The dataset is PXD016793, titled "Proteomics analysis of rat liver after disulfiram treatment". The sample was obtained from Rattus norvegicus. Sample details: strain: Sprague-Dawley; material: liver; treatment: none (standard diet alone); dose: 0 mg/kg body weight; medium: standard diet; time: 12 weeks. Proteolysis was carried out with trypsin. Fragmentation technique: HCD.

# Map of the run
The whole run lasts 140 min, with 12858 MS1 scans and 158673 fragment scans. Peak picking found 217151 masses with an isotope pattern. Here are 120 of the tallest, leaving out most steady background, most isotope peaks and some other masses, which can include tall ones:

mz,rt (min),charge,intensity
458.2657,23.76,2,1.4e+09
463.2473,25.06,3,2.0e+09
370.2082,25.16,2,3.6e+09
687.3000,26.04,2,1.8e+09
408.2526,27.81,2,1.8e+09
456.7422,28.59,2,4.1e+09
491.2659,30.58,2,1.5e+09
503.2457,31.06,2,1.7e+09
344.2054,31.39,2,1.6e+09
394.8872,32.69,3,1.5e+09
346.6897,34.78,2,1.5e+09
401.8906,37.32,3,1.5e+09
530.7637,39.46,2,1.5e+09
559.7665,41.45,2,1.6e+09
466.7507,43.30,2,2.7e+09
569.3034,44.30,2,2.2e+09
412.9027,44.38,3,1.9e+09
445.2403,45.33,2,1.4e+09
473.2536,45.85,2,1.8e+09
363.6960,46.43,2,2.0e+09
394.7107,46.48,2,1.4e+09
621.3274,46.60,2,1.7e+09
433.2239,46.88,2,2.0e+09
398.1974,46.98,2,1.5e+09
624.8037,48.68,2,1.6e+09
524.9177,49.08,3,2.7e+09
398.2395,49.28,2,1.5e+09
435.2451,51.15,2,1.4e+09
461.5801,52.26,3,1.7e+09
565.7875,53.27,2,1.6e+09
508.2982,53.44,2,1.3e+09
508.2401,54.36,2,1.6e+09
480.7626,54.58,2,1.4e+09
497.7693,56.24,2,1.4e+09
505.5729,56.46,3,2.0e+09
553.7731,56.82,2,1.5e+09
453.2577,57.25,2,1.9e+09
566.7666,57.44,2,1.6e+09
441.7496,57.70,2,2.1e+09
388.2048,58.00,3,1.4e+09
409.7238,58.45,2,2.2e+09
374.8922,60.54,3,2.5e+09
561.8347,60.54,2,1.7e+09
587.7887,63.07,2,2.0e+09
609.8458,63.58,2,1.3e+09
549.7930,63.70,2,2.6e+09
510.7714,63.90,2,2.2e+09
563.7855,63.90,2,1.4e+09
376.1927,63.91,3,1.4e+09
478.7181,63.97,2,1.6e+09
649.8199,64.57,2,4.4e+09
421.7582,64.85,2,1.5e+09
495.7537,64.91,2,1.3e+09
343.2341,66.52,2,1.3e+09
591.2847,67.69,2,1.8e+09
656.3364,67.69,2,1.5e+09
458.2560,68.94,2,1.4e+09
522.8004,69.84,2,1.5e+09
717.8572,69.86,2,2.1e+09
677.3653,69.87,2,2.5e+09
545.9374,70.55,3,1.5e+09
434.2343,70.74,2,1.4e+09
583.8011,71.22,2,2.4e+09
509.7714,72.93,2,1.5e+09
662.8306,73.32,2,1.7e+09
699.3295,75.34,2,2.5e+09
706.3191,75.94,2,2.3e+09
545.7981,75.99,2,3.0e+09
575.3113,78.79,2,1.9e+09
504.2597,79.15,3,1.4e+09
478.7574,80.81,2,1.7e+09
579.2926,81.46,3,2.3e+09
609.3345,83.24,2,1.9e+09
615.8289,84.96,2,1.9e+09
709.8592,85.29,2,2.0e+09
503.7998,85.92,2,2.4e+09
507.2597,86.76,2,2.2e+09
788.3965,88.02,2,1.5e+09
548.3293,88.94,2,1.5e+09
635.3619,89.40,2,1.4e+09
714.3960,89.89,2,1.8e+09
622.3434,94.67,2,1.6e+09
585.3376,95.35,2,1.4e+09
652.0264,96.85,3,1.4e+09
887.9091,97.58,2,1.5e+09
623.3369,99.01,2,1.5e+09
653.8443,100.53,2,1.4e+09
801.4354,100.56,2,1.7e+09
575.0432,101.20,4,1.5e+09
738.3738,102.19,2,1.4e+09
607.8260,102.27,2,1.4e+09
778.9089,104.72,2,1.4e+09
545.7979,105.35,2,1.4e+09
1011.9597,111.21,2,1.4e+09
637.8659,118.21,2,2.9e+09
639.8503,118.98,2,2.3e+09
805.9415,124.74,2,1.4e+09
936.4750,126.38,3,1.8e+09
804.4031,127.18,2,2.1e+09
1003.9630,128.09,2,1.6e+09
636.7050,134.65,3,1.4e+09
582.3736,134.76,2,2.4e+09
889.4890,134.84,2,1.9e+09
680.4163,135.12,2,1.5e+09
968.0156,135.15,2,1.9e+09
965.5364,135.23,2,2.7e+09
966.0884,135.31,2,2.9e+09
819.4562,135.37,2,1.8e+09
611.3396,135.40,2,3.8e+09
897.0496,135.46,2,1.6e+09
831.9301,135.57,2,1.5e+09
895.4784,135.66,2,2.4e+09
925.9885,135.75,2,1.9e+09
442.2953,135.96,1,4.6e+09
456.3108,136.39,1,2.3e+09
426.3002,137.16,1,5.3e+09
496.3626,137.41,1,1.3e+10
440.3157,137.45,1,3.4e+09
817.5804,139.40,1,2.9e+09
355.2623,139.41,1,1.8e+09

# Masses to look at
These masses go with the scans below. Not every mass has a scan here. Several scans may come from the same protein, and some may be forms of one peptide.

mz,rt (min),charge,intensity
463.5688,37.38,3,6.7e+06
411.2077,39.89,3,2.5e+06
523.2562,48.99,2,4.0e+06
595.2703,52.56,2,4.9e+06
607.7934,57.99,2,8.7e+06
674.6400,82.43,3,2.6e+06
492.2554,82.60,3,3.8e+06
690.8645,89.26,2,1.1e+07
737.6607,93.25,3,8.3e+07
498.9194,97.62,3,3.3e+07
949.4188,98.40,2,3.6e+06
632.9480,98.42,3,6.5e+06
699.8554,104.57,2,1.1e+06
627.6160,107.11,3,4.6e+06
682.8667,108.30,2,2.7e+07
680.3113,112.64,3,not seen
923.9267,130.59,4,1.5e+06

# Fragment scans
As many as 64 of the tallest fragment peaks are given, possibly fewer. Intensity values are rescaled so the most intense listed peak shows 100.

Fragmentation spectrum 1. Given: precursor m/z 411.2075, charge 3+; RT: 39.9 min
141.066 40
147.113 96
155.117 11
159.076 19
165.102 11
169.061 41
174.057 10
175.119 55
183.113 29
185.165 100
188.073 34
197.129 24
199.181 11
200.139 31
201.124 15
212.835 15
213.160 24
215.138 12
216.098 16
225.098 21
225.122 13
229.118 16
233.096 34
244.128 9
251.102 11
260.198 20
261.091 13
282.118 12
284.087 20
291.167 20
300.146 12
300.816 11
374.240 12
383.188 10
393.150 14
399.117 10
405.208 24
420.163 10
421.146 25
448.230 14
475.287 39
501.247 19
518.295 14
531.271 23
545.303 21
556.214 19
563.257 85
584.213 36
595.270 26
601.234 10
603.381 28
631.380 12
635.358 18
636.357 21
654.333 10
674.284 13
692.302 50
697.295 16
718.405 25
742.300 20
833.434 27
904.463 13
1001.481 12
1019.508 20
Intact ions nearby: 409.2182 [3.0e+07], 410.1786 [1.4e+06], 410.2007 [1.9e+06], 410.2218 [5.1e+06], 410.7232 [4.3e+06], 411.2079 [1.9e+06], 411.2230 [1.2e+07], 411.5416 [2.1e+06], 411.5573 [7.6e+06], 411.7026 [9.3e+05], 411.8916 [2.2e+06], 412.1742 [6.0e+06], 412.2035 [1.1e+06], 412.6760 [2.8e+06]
Call: QGDHYILNGSK
Probability correct: 99%
Protein: Isobutyryl-CoA dehydrogenase, mitochondrial (Acad8, A0A8I5ZQL5)
What each peak is: 147.113 y1 | 169.061 b2-NH3 | 584.213 b5-NH3 | 421.146 b4-NH3 | 405.208 y4 | 291.167 y3 | 284.087 b3-NH3 | 697.295 b6-NH3 | 518.295 y5 | 631.380 y6 | 601.234 b5 | 420.163 b4-H2O

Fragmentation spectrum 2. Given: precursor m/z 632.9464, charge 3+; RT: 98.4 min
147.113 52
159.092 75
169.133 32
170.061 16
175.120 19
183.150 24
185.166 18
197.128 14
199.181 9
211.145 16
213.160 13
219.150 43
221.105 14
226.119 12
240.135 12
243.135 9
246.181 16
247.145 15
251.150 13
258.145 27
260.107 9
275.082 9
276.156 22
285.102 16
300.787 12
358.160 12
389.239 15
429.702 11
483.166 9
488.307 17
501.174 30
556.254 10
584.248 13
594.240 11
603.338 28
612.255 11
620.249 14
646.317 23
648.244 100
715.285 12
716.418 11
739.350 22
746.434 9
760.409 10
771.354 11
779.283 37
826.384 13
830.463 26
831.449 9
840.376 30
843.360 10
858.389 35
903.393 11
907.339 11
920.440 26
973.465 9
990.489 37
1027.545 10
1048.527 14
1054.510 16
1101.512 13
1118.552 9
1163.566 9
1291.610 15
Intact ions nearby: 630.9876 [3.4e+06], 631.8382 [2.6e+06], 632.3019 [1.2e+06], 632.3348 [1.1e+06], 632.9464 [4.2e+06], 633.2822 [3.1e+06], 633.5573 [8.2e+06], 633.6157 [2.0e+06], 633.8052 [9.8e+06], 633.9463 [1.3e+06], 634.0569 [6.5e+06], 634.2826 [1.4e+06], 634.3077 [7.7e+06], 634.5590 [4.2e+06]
Call: HM(ox)SEFMQC(cam)NLDELVK
Probability correct: 99%
Protein: Proteasome subunit alpha type-1 (Psma1, P18420)
What each peak is: 648.244 b5 | 147.113 y1 | 990.489 y8 | 779.283 b6 | 501.174 b4 | 603.338 y5 | 830.463 y7 | 488.307 y4 | 285.102 b2 | 246.181 y2 | 221.105 b2-CH4SO | 620.249 a5 | 584.248 b5-CH4SO | 1101.512 y9-NH3 | 715.285 b6-CH4SO | 358.160 internal-LDE | 716.418 y6 | 907.339 b7 | 483.166 b4-H2O | 973.465 y8-NH3 | 1118.552 y9
Further peaks fit a co-eluting peptide: FVIHC(cam)NSPVWGADKC(cam)EELLEK, 4+, precursor 633.55. Ions: 247.145 b2 | 276.156 y2 | 389.239 y3 | 760.409 y6 | 771.354 b6 | 858.389 b7 | 920.440 y7 | 1048.527 y8 | 1054.510 b9 | 1163.566 y9 | 1291.610 y11

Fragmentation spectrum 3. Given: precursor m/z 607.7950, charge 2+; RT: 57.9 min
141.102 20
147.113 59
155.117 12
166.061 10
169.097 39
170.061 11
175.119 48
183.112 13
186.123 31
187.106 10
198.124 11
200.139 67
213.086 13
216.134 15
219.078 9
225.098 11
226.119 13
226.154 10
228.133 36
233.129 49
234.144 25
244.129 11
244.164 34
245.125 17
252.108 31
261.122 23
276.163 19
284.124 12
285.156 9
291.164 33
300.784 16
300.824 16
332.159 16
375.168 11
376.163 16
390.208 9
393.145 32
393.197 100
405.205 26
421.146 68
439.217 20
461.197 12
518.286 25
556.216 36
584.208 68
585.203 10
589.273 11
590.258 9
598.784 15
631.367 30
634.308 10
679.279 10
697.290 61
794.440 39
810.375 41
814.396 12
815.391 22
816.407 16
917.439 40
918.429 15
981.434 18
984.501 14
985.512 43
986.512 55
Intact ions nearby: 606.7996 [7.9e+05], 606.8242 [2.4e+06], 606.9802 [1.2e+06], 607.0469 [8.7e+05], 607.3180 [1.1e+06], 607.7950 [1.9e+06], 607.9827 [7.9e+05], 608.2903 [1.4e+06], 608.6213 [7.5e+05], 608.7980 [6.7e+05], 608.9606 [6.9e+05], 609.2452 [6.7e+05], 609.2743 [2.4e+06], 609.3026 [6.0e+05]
Against scan 1, the neutral mass is about 17.03 Da lighter. Recurring here: that scan's y1, y3, y4, y5 and y6. Moved by the same mass: that scan's b5 to 584.208.
Call: (pyro)-QGDHYILNGSK
Probability correct: 99%
Protein: Isobutyryl-CoA dehydrogenase, mitochondrial (Acad8, A0A8I5ZQL5)
What each peak is: 584.208 b5 | 421.146 b4 | 697.290 b6 | 147.113 y1 | 810.375 b7 | 794.440 y7 | 556.216 a5 | 291.164 y3 | 631.367 y6 | 405.205 y4 | 518.286 y5 | 234.144 y2 | 981.434 b9 | 216.134 y2-H2O | 598.784 p-H2O(2+) | 679.279 b6-H2O | 285.156 internal-LNG

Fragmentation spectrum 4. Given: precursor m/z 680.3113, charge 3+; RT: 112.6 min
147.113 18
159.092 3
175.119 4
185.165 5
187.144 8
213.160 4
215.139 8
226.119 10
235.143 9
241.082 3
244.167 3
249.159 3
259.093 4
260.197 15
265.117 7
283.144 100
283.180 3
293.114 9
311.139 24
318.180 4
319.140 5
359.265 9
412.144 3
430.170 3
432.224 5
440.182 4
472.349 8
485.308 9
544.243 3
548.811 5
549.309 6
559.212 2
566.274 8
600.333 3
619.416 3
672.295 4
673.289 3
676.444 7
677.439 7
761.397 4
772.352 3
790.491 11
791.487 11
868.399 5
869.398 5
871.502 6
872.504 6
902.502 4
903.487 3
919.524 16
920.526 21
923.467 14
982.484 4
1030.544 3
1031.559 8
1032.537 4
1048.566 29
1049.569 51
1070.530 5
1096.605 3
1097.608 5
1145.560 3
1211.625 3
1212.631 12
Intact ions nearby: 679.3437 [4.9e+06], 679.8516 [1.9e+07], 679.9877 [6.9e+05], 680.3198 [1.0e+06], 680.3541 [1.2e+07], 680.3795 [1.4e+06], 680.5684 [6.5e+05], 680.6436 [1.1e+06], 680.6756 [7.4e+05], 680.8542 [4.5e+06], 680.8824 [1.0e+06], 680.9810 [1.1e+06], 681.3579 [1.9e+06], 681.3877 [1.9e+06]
Call: unassigned

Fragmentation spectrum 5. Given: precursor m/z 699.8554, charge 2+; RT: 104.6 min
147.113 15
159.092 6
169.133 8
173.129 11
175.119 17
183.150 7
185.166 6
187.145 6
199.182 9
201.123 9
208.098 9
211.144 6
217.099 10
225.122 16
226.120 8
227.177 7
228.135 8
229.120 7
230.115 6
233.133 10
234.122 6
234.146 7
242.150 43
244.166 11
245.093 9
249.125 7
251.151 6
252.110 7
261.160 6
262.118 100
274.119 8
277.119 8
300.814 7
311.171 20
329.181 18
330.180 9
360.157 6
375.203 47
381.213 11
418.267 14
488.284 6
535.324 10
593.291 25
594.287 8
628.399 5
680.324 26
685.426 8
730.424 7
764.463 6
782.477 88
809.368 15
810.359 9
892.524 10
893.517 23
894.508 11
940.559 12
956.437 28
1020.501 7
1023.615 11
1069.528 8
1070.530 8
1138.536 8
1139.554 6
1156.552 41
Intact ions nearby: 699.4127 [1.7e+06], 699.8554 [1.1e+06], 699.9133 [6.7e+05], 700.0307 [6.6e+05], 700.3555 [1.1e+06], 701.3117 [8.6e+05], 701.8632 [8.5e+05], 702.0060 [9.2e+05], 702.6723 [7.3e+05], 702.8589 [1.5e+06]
Call: unknown
Seems to contain ions of: LQSLFESPDFSK, 2+, precursor 699.35. Ions: 147.113 y1 | 234.146 y2 | 242.150 b2 | 329.181 b3 | 381.213 y3 | 593.291 y5 | 680.324 y6 | 809.368 y7 | 956.437 y8 | 1156.552 y10

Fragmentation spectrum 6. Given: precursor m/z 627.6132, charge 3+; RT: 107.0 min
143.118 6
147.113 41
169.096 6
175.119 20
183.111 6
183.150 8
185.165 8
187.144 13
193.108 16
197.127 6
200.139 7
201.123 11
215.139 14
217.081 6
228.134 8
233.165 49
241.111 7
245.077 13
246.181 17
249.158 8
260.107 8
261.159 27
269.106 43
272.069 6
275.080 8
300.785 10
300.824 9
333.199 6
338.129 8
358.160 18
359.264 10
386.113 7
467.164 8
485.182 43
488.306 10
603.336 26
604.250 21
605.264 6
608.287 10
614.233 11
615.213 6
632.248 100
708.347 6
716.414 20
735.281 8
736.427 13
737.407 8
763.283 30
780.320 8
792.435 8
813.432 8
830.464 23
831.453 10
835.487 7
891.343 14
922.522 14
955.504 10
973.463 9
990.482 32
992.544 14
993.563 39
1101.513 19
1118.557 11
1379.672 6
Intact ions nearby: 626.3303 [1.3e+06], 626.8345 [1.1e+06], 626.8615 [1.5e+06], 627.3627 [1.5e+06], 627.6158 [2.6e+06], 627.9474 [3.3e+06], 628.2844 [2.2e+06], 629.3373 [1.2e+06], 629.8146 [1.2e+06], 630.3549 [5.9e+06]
Compared with scan 2, the neutral mass is about 16.00 Da lighter. The peaks in common include that scan's y1, y2, y4, y5, y6, y7, y8 and y9. Shifted by that mass: scan 2's b2 to 269.106, b4 to 485.182, b5 to 632.248, b6 to 763.283, b7 to 891.343.
Call: HMSEFMQC(cam)NLDELVK
Probability correct: 90%
Protein: Proteasome subunit alpha type-1 (Psma1, P18420)
What each peak is: 632.248 b5 | 485.182 b4 | 269.106 b2 | 147.113 y1 | 990.482 y8 | 763.283 b6 | 603.336 y5 | 830.464 y7 | 604.250 a5 | 716.414 y6 | 1101.513 y9-NH3 | 358.160 internal-LDE | 246.181 y2 | 891.343 b7 | 245.077 internal-DE | 614.233 b5-H2O | 1118.557 y9 | 488.306 y4 | 359.264 y3 | 973.463 y8-NH3 | 813.432 y7-NH3 | 275.080 internal-C(cam)N | 338.129 b3-H2O | 228.134 internal-NL | 467.164 b4-H2O | 260.107 internal-MQ | 241.111 a2 | 200.139 internal-NL-CO | 217.081 internal-SE

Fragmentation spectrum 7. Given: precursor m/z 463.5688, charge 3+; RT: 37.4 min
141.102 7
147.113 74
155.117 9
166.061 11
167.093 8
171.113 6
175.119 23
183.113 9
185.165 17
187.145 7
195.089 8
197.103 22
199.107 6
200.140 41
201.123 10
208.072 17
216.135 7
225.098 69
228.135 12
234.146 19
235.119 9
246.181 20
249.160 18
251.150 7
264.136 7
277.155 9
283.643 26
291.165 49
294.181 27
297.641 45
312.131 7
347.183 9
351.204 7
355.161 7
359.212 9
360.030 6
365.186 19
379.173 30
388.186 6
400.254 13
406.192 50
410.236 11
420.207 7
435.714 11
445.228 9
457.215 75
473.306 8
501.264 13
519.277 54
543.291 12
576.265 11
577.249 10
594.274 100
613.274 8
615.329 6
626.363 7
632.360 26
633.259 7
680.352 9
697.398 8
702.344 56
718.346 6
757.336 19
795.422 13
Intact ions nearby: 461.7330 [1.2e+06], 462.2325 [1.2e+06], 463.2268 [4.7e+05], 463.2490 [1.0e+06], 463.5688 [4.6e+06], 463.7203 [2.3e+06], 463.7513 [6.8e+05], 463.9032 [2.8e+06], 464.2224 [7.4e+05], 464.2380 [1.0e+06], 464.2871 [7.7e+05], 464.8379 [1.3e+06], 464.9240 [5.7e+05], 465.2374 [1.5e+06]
Relative to scan 3, the neutral mass is about 174.11 Da heavier. The peaks in common include scan 3's y1, y2 and y3.
Call: RQGDHYILN(deam)GSK
Probability correct: 99%
Protein: Isobutyryl-CoA dehydrogenase, mitochondrial (Acad8, A0A8I5ZQL5)
What each peak is: 594.274 b5 | 457.215 b4 | 147.113 y1 | 519.277 y5 | 406.192 y4 | 291.165 y3 | 297.641 b5(2+) | 379.173 b6(2+) | 632.360 y6 | 757.336 b6 | 234.146 y2 | 249.160 internal-YI-CO | 501.264 y5-H2O | 795.422 y7 | 576.265 b5-H2O | 435.714 b7(2+) | 577.249 b5-NH3 | 277.155 internal-YI | 195.089 y4-NH3(2+) | 216.135 y2-H2O | 388.186 y4-H2O | 615.329 y6-NH3

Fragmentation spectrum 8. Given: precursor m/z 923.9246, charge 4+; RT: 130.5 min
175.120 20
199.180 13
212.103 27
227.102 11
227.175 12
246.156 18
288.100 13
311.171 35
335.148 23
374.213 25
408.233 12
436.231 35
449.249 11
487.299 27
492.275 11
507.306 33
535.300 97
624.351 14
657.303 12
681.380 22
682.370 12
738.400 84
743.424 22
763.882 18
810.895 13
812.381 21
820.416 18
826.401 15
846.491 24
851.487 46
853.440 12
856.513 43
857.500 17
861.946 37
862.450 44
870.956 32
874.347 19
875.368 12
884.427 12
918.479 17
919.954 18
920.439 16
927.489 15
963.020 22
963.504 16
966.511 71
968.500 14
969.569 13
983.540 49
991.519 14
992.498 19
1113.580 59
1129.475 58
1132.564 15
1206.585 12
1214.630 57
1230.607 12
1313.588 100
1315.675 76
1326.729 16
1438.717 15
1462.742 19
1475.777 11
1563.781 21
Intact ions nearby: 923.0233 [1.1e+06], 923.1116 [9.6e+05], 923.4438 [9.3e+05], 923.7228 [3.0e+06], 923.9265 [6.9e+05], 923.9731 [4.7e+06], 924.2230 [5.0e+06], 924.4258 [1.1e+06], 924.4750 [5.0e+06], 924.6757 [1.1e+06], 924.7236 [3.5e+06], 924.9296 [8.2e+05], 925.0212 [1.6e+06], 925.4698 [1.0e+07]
Call: RPYGVGLLIAGYDDM(ox)GPHVFQTC(cam)PSANYFDC(cam)R
Probability correct: 60%
Protein: Proteasome subunit alpha type-1 (Psma1, P18420), if the peptide is right
What each peak is: 1129.475 y9 | 856.513 b8 | 335.148 y2 | 743.424 b7 | 175.120 y1 | 874.347 y6 | 810.895 b15-NH3(2+) | 969.569 b9
Further peaks fit a co-eluting peptide: LGQHVPTLHPTSEELTIAGM(ox)TFTTFDLGGHLQAR, 4+, precursor 923.72. Ions: 246.156 y2 | 374.213 y3 | 436.231 b4 | 487.299 y4 | 535.300 b5 | 681.380 y6 | 738.400 y7 | 851.487 y8 | 966.511 y9 | 983.540 b9 | 1113.580 y10 | 1214.630 y11 | 1315.675 y12 | 1462.742 y13

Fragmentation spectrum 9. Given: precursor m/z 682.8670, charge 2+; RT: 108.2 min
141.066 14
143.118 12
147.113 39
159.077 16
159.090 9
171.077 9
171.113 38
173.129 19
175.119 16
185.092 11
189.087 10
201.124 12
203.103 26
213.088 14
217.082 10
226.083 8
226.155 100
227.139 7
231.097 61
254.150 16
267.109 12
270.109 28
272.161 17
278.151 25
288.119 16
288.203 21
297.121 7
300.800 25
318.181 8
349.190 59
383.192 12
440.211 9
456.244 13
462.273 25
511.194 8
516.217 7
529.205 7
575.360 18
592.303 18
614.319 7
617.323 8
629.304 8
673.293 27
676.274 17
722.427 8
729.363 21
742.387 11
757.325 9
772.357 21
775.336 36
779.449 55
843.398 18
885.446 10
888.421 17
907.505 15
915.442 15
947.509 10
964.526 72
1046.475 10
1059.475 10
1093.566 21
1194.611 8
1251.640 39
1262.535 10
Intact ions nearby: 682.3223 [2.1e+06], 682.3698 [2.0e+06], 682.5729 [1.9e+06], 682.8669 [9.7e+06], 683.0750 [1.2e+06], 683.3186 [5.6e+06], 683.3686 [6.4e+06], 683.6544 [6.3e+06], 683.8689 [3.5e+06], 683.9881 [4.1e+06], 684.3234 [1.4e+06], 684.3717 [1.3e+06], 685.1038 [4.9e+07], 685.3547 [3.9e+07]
Call: IGTEGQGFLIAMK
Probability correct: 99%
Protein: Isobutyryl-CoA dehydrogenase, mitochondrial (Acad8, A0A8I5ZQL5)
What each peak is: 964.526 y9 | 231.097 internal-TE | 349.190 y3 | 779.449 y7 | 1251.640 y12 | 147.113 y1 | 171.113 b2 | 270.109 internal-GTE-H2O | 203.103 internal-TE-CO | 462.273 y4 | 278.151 y2 | 1093.566 y10 | 772.357 b8-H2O | 575.360 y5 | 272.161 b3 | 254.150 b3-H2O | 288.119 internal-GTE | 907.505 y8 | 213.088 internal-TE-H2O | 143.118 a2 | 383.192 b4-H2O | 947.509 y9-NH3 | 885.446 b9-H2O | 440.211 b5-H2O | 722.427 y6 | 1194.611 y11 | 318.181 internal-GFL | 617.323 y12-H2O(2+)
Further peaks fit a co-eluting peptide: GTHYGLLANSSSIYSEMWHTQSTR, 4+, precursor 682.32. Ions: 159.077 b2 | 175.119 y1 | 516.217 b5 | 592.303 y5 | 629.304 b6 | 729.363 y6 | 742.387 b7 | 915.442 y7

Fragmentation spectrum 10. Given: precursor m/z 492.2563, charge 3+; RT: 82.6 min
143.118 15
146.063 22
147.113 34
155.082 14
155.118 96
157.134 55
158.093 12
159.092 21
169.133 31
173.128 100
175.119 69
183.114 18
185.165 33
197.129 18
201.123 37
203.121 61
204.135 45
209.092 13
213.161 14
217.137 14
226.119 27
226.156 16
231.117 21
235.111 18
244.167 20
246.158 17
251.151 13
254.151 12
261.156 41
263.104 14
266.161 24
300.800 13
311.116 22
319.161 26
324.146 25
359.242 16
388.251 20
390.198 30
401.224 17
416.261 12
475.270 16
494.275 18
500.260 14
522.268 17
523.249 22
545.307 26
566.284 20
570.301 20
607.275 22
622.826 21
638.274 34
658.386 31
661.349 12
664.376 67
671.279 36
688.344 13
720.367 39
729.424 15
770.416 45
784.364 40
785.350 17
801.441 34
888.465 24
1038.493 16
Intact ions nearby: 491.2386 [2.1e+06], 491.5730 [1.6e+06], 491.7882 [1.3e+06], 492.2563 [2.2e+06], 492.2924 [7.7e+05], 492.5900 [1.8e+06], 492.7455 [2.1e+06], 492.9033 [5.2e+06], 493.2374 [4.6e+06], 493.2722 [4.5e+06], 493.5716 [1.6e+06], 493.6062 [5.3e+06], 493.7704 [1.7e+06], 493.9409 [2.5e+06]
Call: VMLDQSHGLATFR
Probability correct: 99%
Protein: Gamma-glutamylaminecyclotransferase (Ggact, Q4KM86)
What each peak is: 175.119 y1 | 664.376 y6 | 203.121 a2 | 801.441 y7 | 888.465 y8 | 231.117 b2 | 622.826 y11(2+) | 566.284 y10(2+) | 494.275 y4 | 401.224 y7(2+) | 500.260 y9-NH3(2+) | 688.344 y12(2+) | 158.093 y1-NH3

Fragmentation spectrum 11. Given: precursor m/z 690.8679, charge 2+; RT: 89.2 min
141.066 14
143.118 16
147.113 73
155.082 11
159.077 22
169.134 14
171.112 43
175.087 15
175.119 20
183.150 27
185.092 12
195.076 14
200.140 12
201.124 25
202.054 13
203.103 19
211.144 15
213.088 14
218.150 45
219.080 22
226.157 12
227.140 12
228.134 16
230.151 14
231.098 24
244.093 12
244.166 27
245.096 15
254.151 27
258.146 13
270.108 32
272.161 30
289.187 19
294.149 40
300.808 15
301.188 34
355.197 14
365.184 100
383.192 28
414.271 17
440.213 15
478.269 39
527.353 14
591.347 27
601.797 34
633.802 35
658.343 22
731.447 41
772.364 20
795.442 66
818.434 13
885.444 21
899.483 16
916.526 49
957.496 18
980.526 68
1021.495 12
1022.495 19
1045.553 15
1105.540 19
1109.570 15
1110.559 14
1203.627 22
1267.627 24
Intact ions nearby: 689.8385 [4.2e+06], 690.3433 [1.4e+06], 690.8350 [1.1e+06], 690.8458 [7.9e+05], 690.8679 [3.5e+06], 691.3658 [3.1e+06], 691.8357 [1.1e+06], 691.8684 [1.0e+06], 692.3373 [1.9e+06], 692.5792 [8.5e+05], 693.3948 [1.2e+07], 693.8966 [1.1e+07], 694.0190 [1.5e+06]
Relative to scan 9, the neutral mass is about 16.00 Da heavier. Shared peaks include scan 9's b2, b3 and y1. Moved by the same mass: that scan's y2 to 294.149, y3 to 365.184, y4 to 478.269, y5 to 591.347, y7 to 795.442.
Call: IGTEGQGFLIAM(ox)K
Probability correct: 90%
Protein: Isobutyryl-CoA dehydrogenase, mitochondrial (Acad8, A0A8I5ZQL5)
What each peak is: 365.184 y3 | 147.113 y1 | 980.526 y9 | 795.442 y7 | 916.526 y9-CH4SO | 171.112 b2 | 731.447 y7-CH4SO | 294.149 y2 | 478.269 y4 | 301.188 y3-CH4SO | 272.161 b3 | 383.192 b4-H2O | 244.166 a3 | 254.151 b3-H2O | 591.347 y5 | 1267.627 y12 | 231.098 internal-TE | 159.077 internal-GT | 219.080 internal-AM(ox) | 885.444 b9-H2O | 772.364 b8-H2O | 203.103 internal-TE-CO | 414.271 y4-CH4SO | 143.118 a2 | 440.213 b5-H2O | 1109.570 y10 | 213.088 internal-TE-H2O | 141.066 internal-GT-H2O | 527.353 y5-CH4SO | 230.151 y2-CH4SO

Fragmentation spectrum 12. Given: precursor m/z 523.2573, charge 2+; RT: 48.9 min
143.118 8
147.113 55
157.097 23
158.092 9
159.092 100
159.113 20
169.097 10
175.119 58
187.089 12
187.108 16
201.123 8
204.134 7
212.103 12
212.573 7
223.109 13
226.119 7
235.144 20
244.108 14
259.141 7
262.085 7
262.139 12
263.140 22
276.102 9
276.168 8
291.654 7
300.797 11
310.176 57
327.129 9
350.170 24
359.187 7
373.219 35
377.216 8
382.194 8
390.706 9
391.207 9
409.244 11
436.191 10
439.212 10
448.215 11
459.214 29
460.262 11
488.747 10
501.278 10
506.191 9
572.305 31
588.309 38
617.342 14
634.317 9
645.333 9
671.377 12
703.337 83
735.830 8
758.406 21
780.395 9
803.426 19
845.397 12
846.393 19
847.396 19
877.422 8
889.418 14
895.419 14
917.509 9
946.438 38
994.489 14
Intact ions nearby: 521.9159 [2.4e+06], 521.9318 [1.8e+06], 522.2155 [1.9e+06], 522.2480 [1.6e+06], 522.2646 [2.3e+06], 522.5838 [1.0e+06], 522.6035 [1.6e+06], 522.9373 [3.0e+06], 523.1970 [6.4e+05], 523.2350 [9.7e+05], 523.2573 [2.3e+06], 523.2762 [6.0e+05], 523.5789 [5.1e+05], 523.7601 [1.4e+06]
Call: VGWN(deam)SQPTR
Probability correct: 99%
Protein: Isobutyryl-CoA dehydrogenase, mitochondrial (Acad8, A0A8I5ZQL5)
What each peak is: 159.092 imm(W) | 703.337 y6 | 175.119 y1 | 588.309 y5 | 946.438 y8 | 373.219 y3 | 157.097 b2 | 889.418 y7 | 501.278 y4 | 158.092 y1-NH3 | 276.168 y2 | 259.141 y2-NH3

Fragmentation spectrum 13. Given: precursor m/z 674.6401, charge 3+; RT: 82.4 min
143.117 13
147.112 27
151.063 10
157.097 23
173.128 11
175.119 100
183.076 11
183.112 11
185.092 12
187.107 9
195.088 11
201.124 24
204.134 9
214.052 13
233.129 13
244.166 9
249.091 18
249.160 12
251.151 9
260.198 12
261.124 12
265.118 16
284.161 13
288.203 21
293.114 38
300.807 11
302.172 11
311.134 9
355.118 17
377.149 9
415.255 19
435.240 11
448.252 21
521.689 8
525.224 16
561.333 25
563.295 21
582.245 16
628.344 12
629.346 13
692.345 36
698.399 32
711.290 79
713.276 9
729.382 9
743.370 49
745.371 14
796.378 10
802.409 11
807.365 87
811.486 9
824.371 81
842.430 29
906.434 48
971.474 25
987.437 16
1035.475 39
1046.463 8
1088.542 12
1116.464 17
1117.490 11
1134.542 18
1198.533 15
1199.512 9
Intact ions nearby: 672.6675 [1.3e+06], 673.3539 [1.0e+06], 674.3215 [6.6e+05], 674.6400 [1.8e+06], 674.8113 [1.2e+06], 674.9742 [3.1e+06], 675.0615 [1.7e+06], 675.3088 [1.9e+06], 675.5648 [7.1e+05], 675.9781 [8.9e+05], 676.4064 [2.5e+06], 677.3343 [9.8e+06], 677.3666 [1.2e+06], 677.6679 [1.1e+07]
Call: GHC(cam)VAGEIYEVDEQM(ox)LR
Probability correct: 99%
Protein: Gamma-glutamylaminecyclotransferase (Ggact, Q4KM86)
What each peak is: 175.119 y1 | 807.365 y6 | 824.371 b8 | 711.290 b7 | 743.370 y6-CH4SO | 906.434 y7 | 1035.475 y8 | 293.114 internal-YE | 692.345 y5 | 971.474 y8-CH4SO | 288.203 y2 | 563.295 y4 | 1134.542 y9-CH4SO | 355.118 b3 | 265.118 internal-YE-CO | 525.224 b5 | 987.437 b9 | 582.245 b6 | 1198.533 y9 | 628.344 y5-CH4SO | 195.088 b2 | 435.240 y3 | 796.378 a8

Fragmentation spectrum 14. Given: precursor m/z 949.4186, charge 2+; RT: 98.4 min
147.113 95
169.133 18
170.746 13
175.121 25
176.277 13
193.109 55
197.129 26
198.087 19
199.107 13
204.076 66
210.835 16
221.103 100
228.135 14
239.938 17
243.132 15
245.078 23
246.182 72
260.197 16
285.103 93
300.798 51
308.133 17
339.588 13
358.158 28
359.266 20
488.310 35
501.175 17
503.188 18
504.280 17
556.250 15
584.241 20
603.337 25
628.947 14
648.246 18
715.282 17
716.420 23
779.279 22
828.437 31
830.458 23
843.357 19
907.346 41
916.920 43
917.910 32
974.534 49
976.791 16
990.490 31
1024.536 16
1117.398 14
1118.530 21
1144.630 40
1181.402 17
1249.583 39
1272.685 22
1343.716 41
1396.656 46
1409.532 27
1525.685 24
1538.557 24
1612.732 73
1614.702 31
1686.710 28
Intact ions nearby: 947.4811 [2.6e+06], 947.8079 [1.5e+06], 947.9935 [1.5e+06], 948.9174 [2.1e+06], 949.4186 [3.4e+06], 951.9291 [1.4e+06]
Call: HM(ox)SEFMQC(cam)NLDELVK at M+1
Probability correct: 98%
Protein: Proteasome subunit alpha type-1 (Psma1, P18420)
What each peak is: 221.103 b2-CH4SO | 147.113 y1 | 285.103 b2 | 1612.732 y13 | 246.182 y2 | 1396.656 y11 | 916.920 p-CH4SO(2+) | 907.346 b7 | 1249.583 y10 | 488.310 y4 | 990.490 y8 | 358.158 internal-LDE | 1409.532 b11 | 603.337 y5 | 1525.685 y12 | 1538.557 b12 | 716.420 y6 | 830.458 y7 | 245.078 internal-DE | 779.279 b6 | 1118.530 y9 | 359.266 y3 | 584.241 b5-CH4SO | 503.188 internal-C(cam)NLD | 648.246 b5 | 1181.402 b9 | 715.282 b6-CH4SO | 308.133 b3-CH4SO | 501.175 b4 | 243.132 internal-EL | 228.135 internal-NL

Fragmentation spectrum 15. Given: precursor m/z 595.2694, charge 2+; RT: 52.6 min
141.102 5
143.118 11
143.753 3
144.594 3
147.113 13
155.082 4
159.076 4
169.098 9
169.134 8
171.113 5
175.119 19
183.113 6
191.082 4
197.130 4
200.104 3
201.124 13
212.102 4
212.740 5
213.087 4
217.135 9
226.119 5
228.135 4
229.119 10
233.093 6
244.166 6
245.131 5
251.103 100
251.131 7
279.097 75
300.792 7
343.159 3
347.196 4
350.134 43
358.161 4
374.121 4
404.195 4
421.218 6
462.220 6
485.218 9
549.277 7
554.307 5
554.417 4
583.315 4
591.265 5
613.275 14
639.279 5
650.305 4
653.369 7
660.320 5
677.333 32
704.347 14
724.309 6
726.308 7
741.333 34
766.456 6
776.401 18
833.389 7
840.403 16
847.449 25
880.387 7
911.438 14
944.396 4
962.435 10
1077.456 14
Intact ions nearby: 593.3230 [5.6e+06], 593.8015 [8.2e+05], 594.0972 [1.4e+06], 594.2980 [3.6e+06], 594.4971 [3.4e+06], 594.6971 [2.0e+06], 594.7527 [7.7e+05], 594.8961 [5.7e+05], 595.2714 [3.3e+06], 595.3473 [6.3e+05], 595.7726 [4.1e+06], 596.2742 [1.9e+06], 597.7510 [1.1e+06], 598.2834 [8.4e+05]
Call: DYAVQQYM(ox)R
Probability correct: 99%
Protein: Isobutyryl-CoA dehydrogenase, mitochondrial (Acad8, A0A8I5ZQL5)
What each peak is: 251.103 a2 | 279.097 b2 | 350.134 b3 | 741.333 y5 | 677.333 y5-CH4SO | 175.119 y1 | 776.401 y6-CH4SO | 840.403 y6 | 613.275 y4 | 911.438 y7 | 143.118 internal-AV-CO | 485.218 y3 | 549.277 y4-CH4SO | 724.309 y5-NH3 | 421.218 y3-CH4SO | 171.113 internal-AV | 228.135 internal-VQ

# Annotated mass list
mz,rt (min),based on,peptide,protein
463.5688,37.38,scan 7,RQGDHYILN(deam)GSK,Acad8
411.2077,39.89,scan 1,QGDHYILNGSK,Acad8
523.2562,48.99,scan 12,VGWN(deam)SQPTR,Acad8
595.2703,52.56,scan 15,DYAVQQYM(ox)R,Acad8
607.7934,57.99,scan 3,(pyro)-QGDHYILNGSK,Acad8
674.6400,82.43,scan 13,GHC(cam)VAGEIYEVDEQM(ox)LR,Ggact
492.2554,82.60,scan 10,VMLDQSHGLATFR,Ggact
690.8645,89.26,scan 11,IGTEGQGFLIAM(ox)K,Acad8
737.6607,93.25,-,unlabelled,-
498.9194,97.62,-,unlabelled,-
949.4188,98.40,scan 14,HM(ox)SEFMQC(cam)NLDELVK at M+1,Psma1
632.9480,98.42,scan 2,HM(ox)SEFMQC(cam)NLDELVK,Psma1
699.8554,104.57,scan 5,unlabelled,-
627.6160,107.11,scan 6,HMSEFMQC(cam)NLDELVK,Psma1
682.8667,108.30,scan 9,IGTEGQGFLIAMK,Acad8
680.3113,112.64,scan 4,unlabelled,-
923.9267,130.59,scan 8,RPYGVGLLIAGYDDM(ox)GPHVFQTC(cam)PSANYFDC(cam)R (uncertain),"Psma1, if the peptide is right"

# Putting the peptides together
- Scans 1, 3, 7, 9, 11, 12 and 15: 5 peptides of Isobutyryl-CoA dehydrogenase, mitochondrial (Acad8, A0A8I5ZQL5). These scans cover residues 176-187, 234-242, 257-269 and 379-387 of its 413 residues.
- Scans 10 and 13: 2 peptides of Gamma-glutamylaminecyclotransferase (Ggact, Q4KM86). These scans cover residues 19-31 and 60-76 of its 149 residues.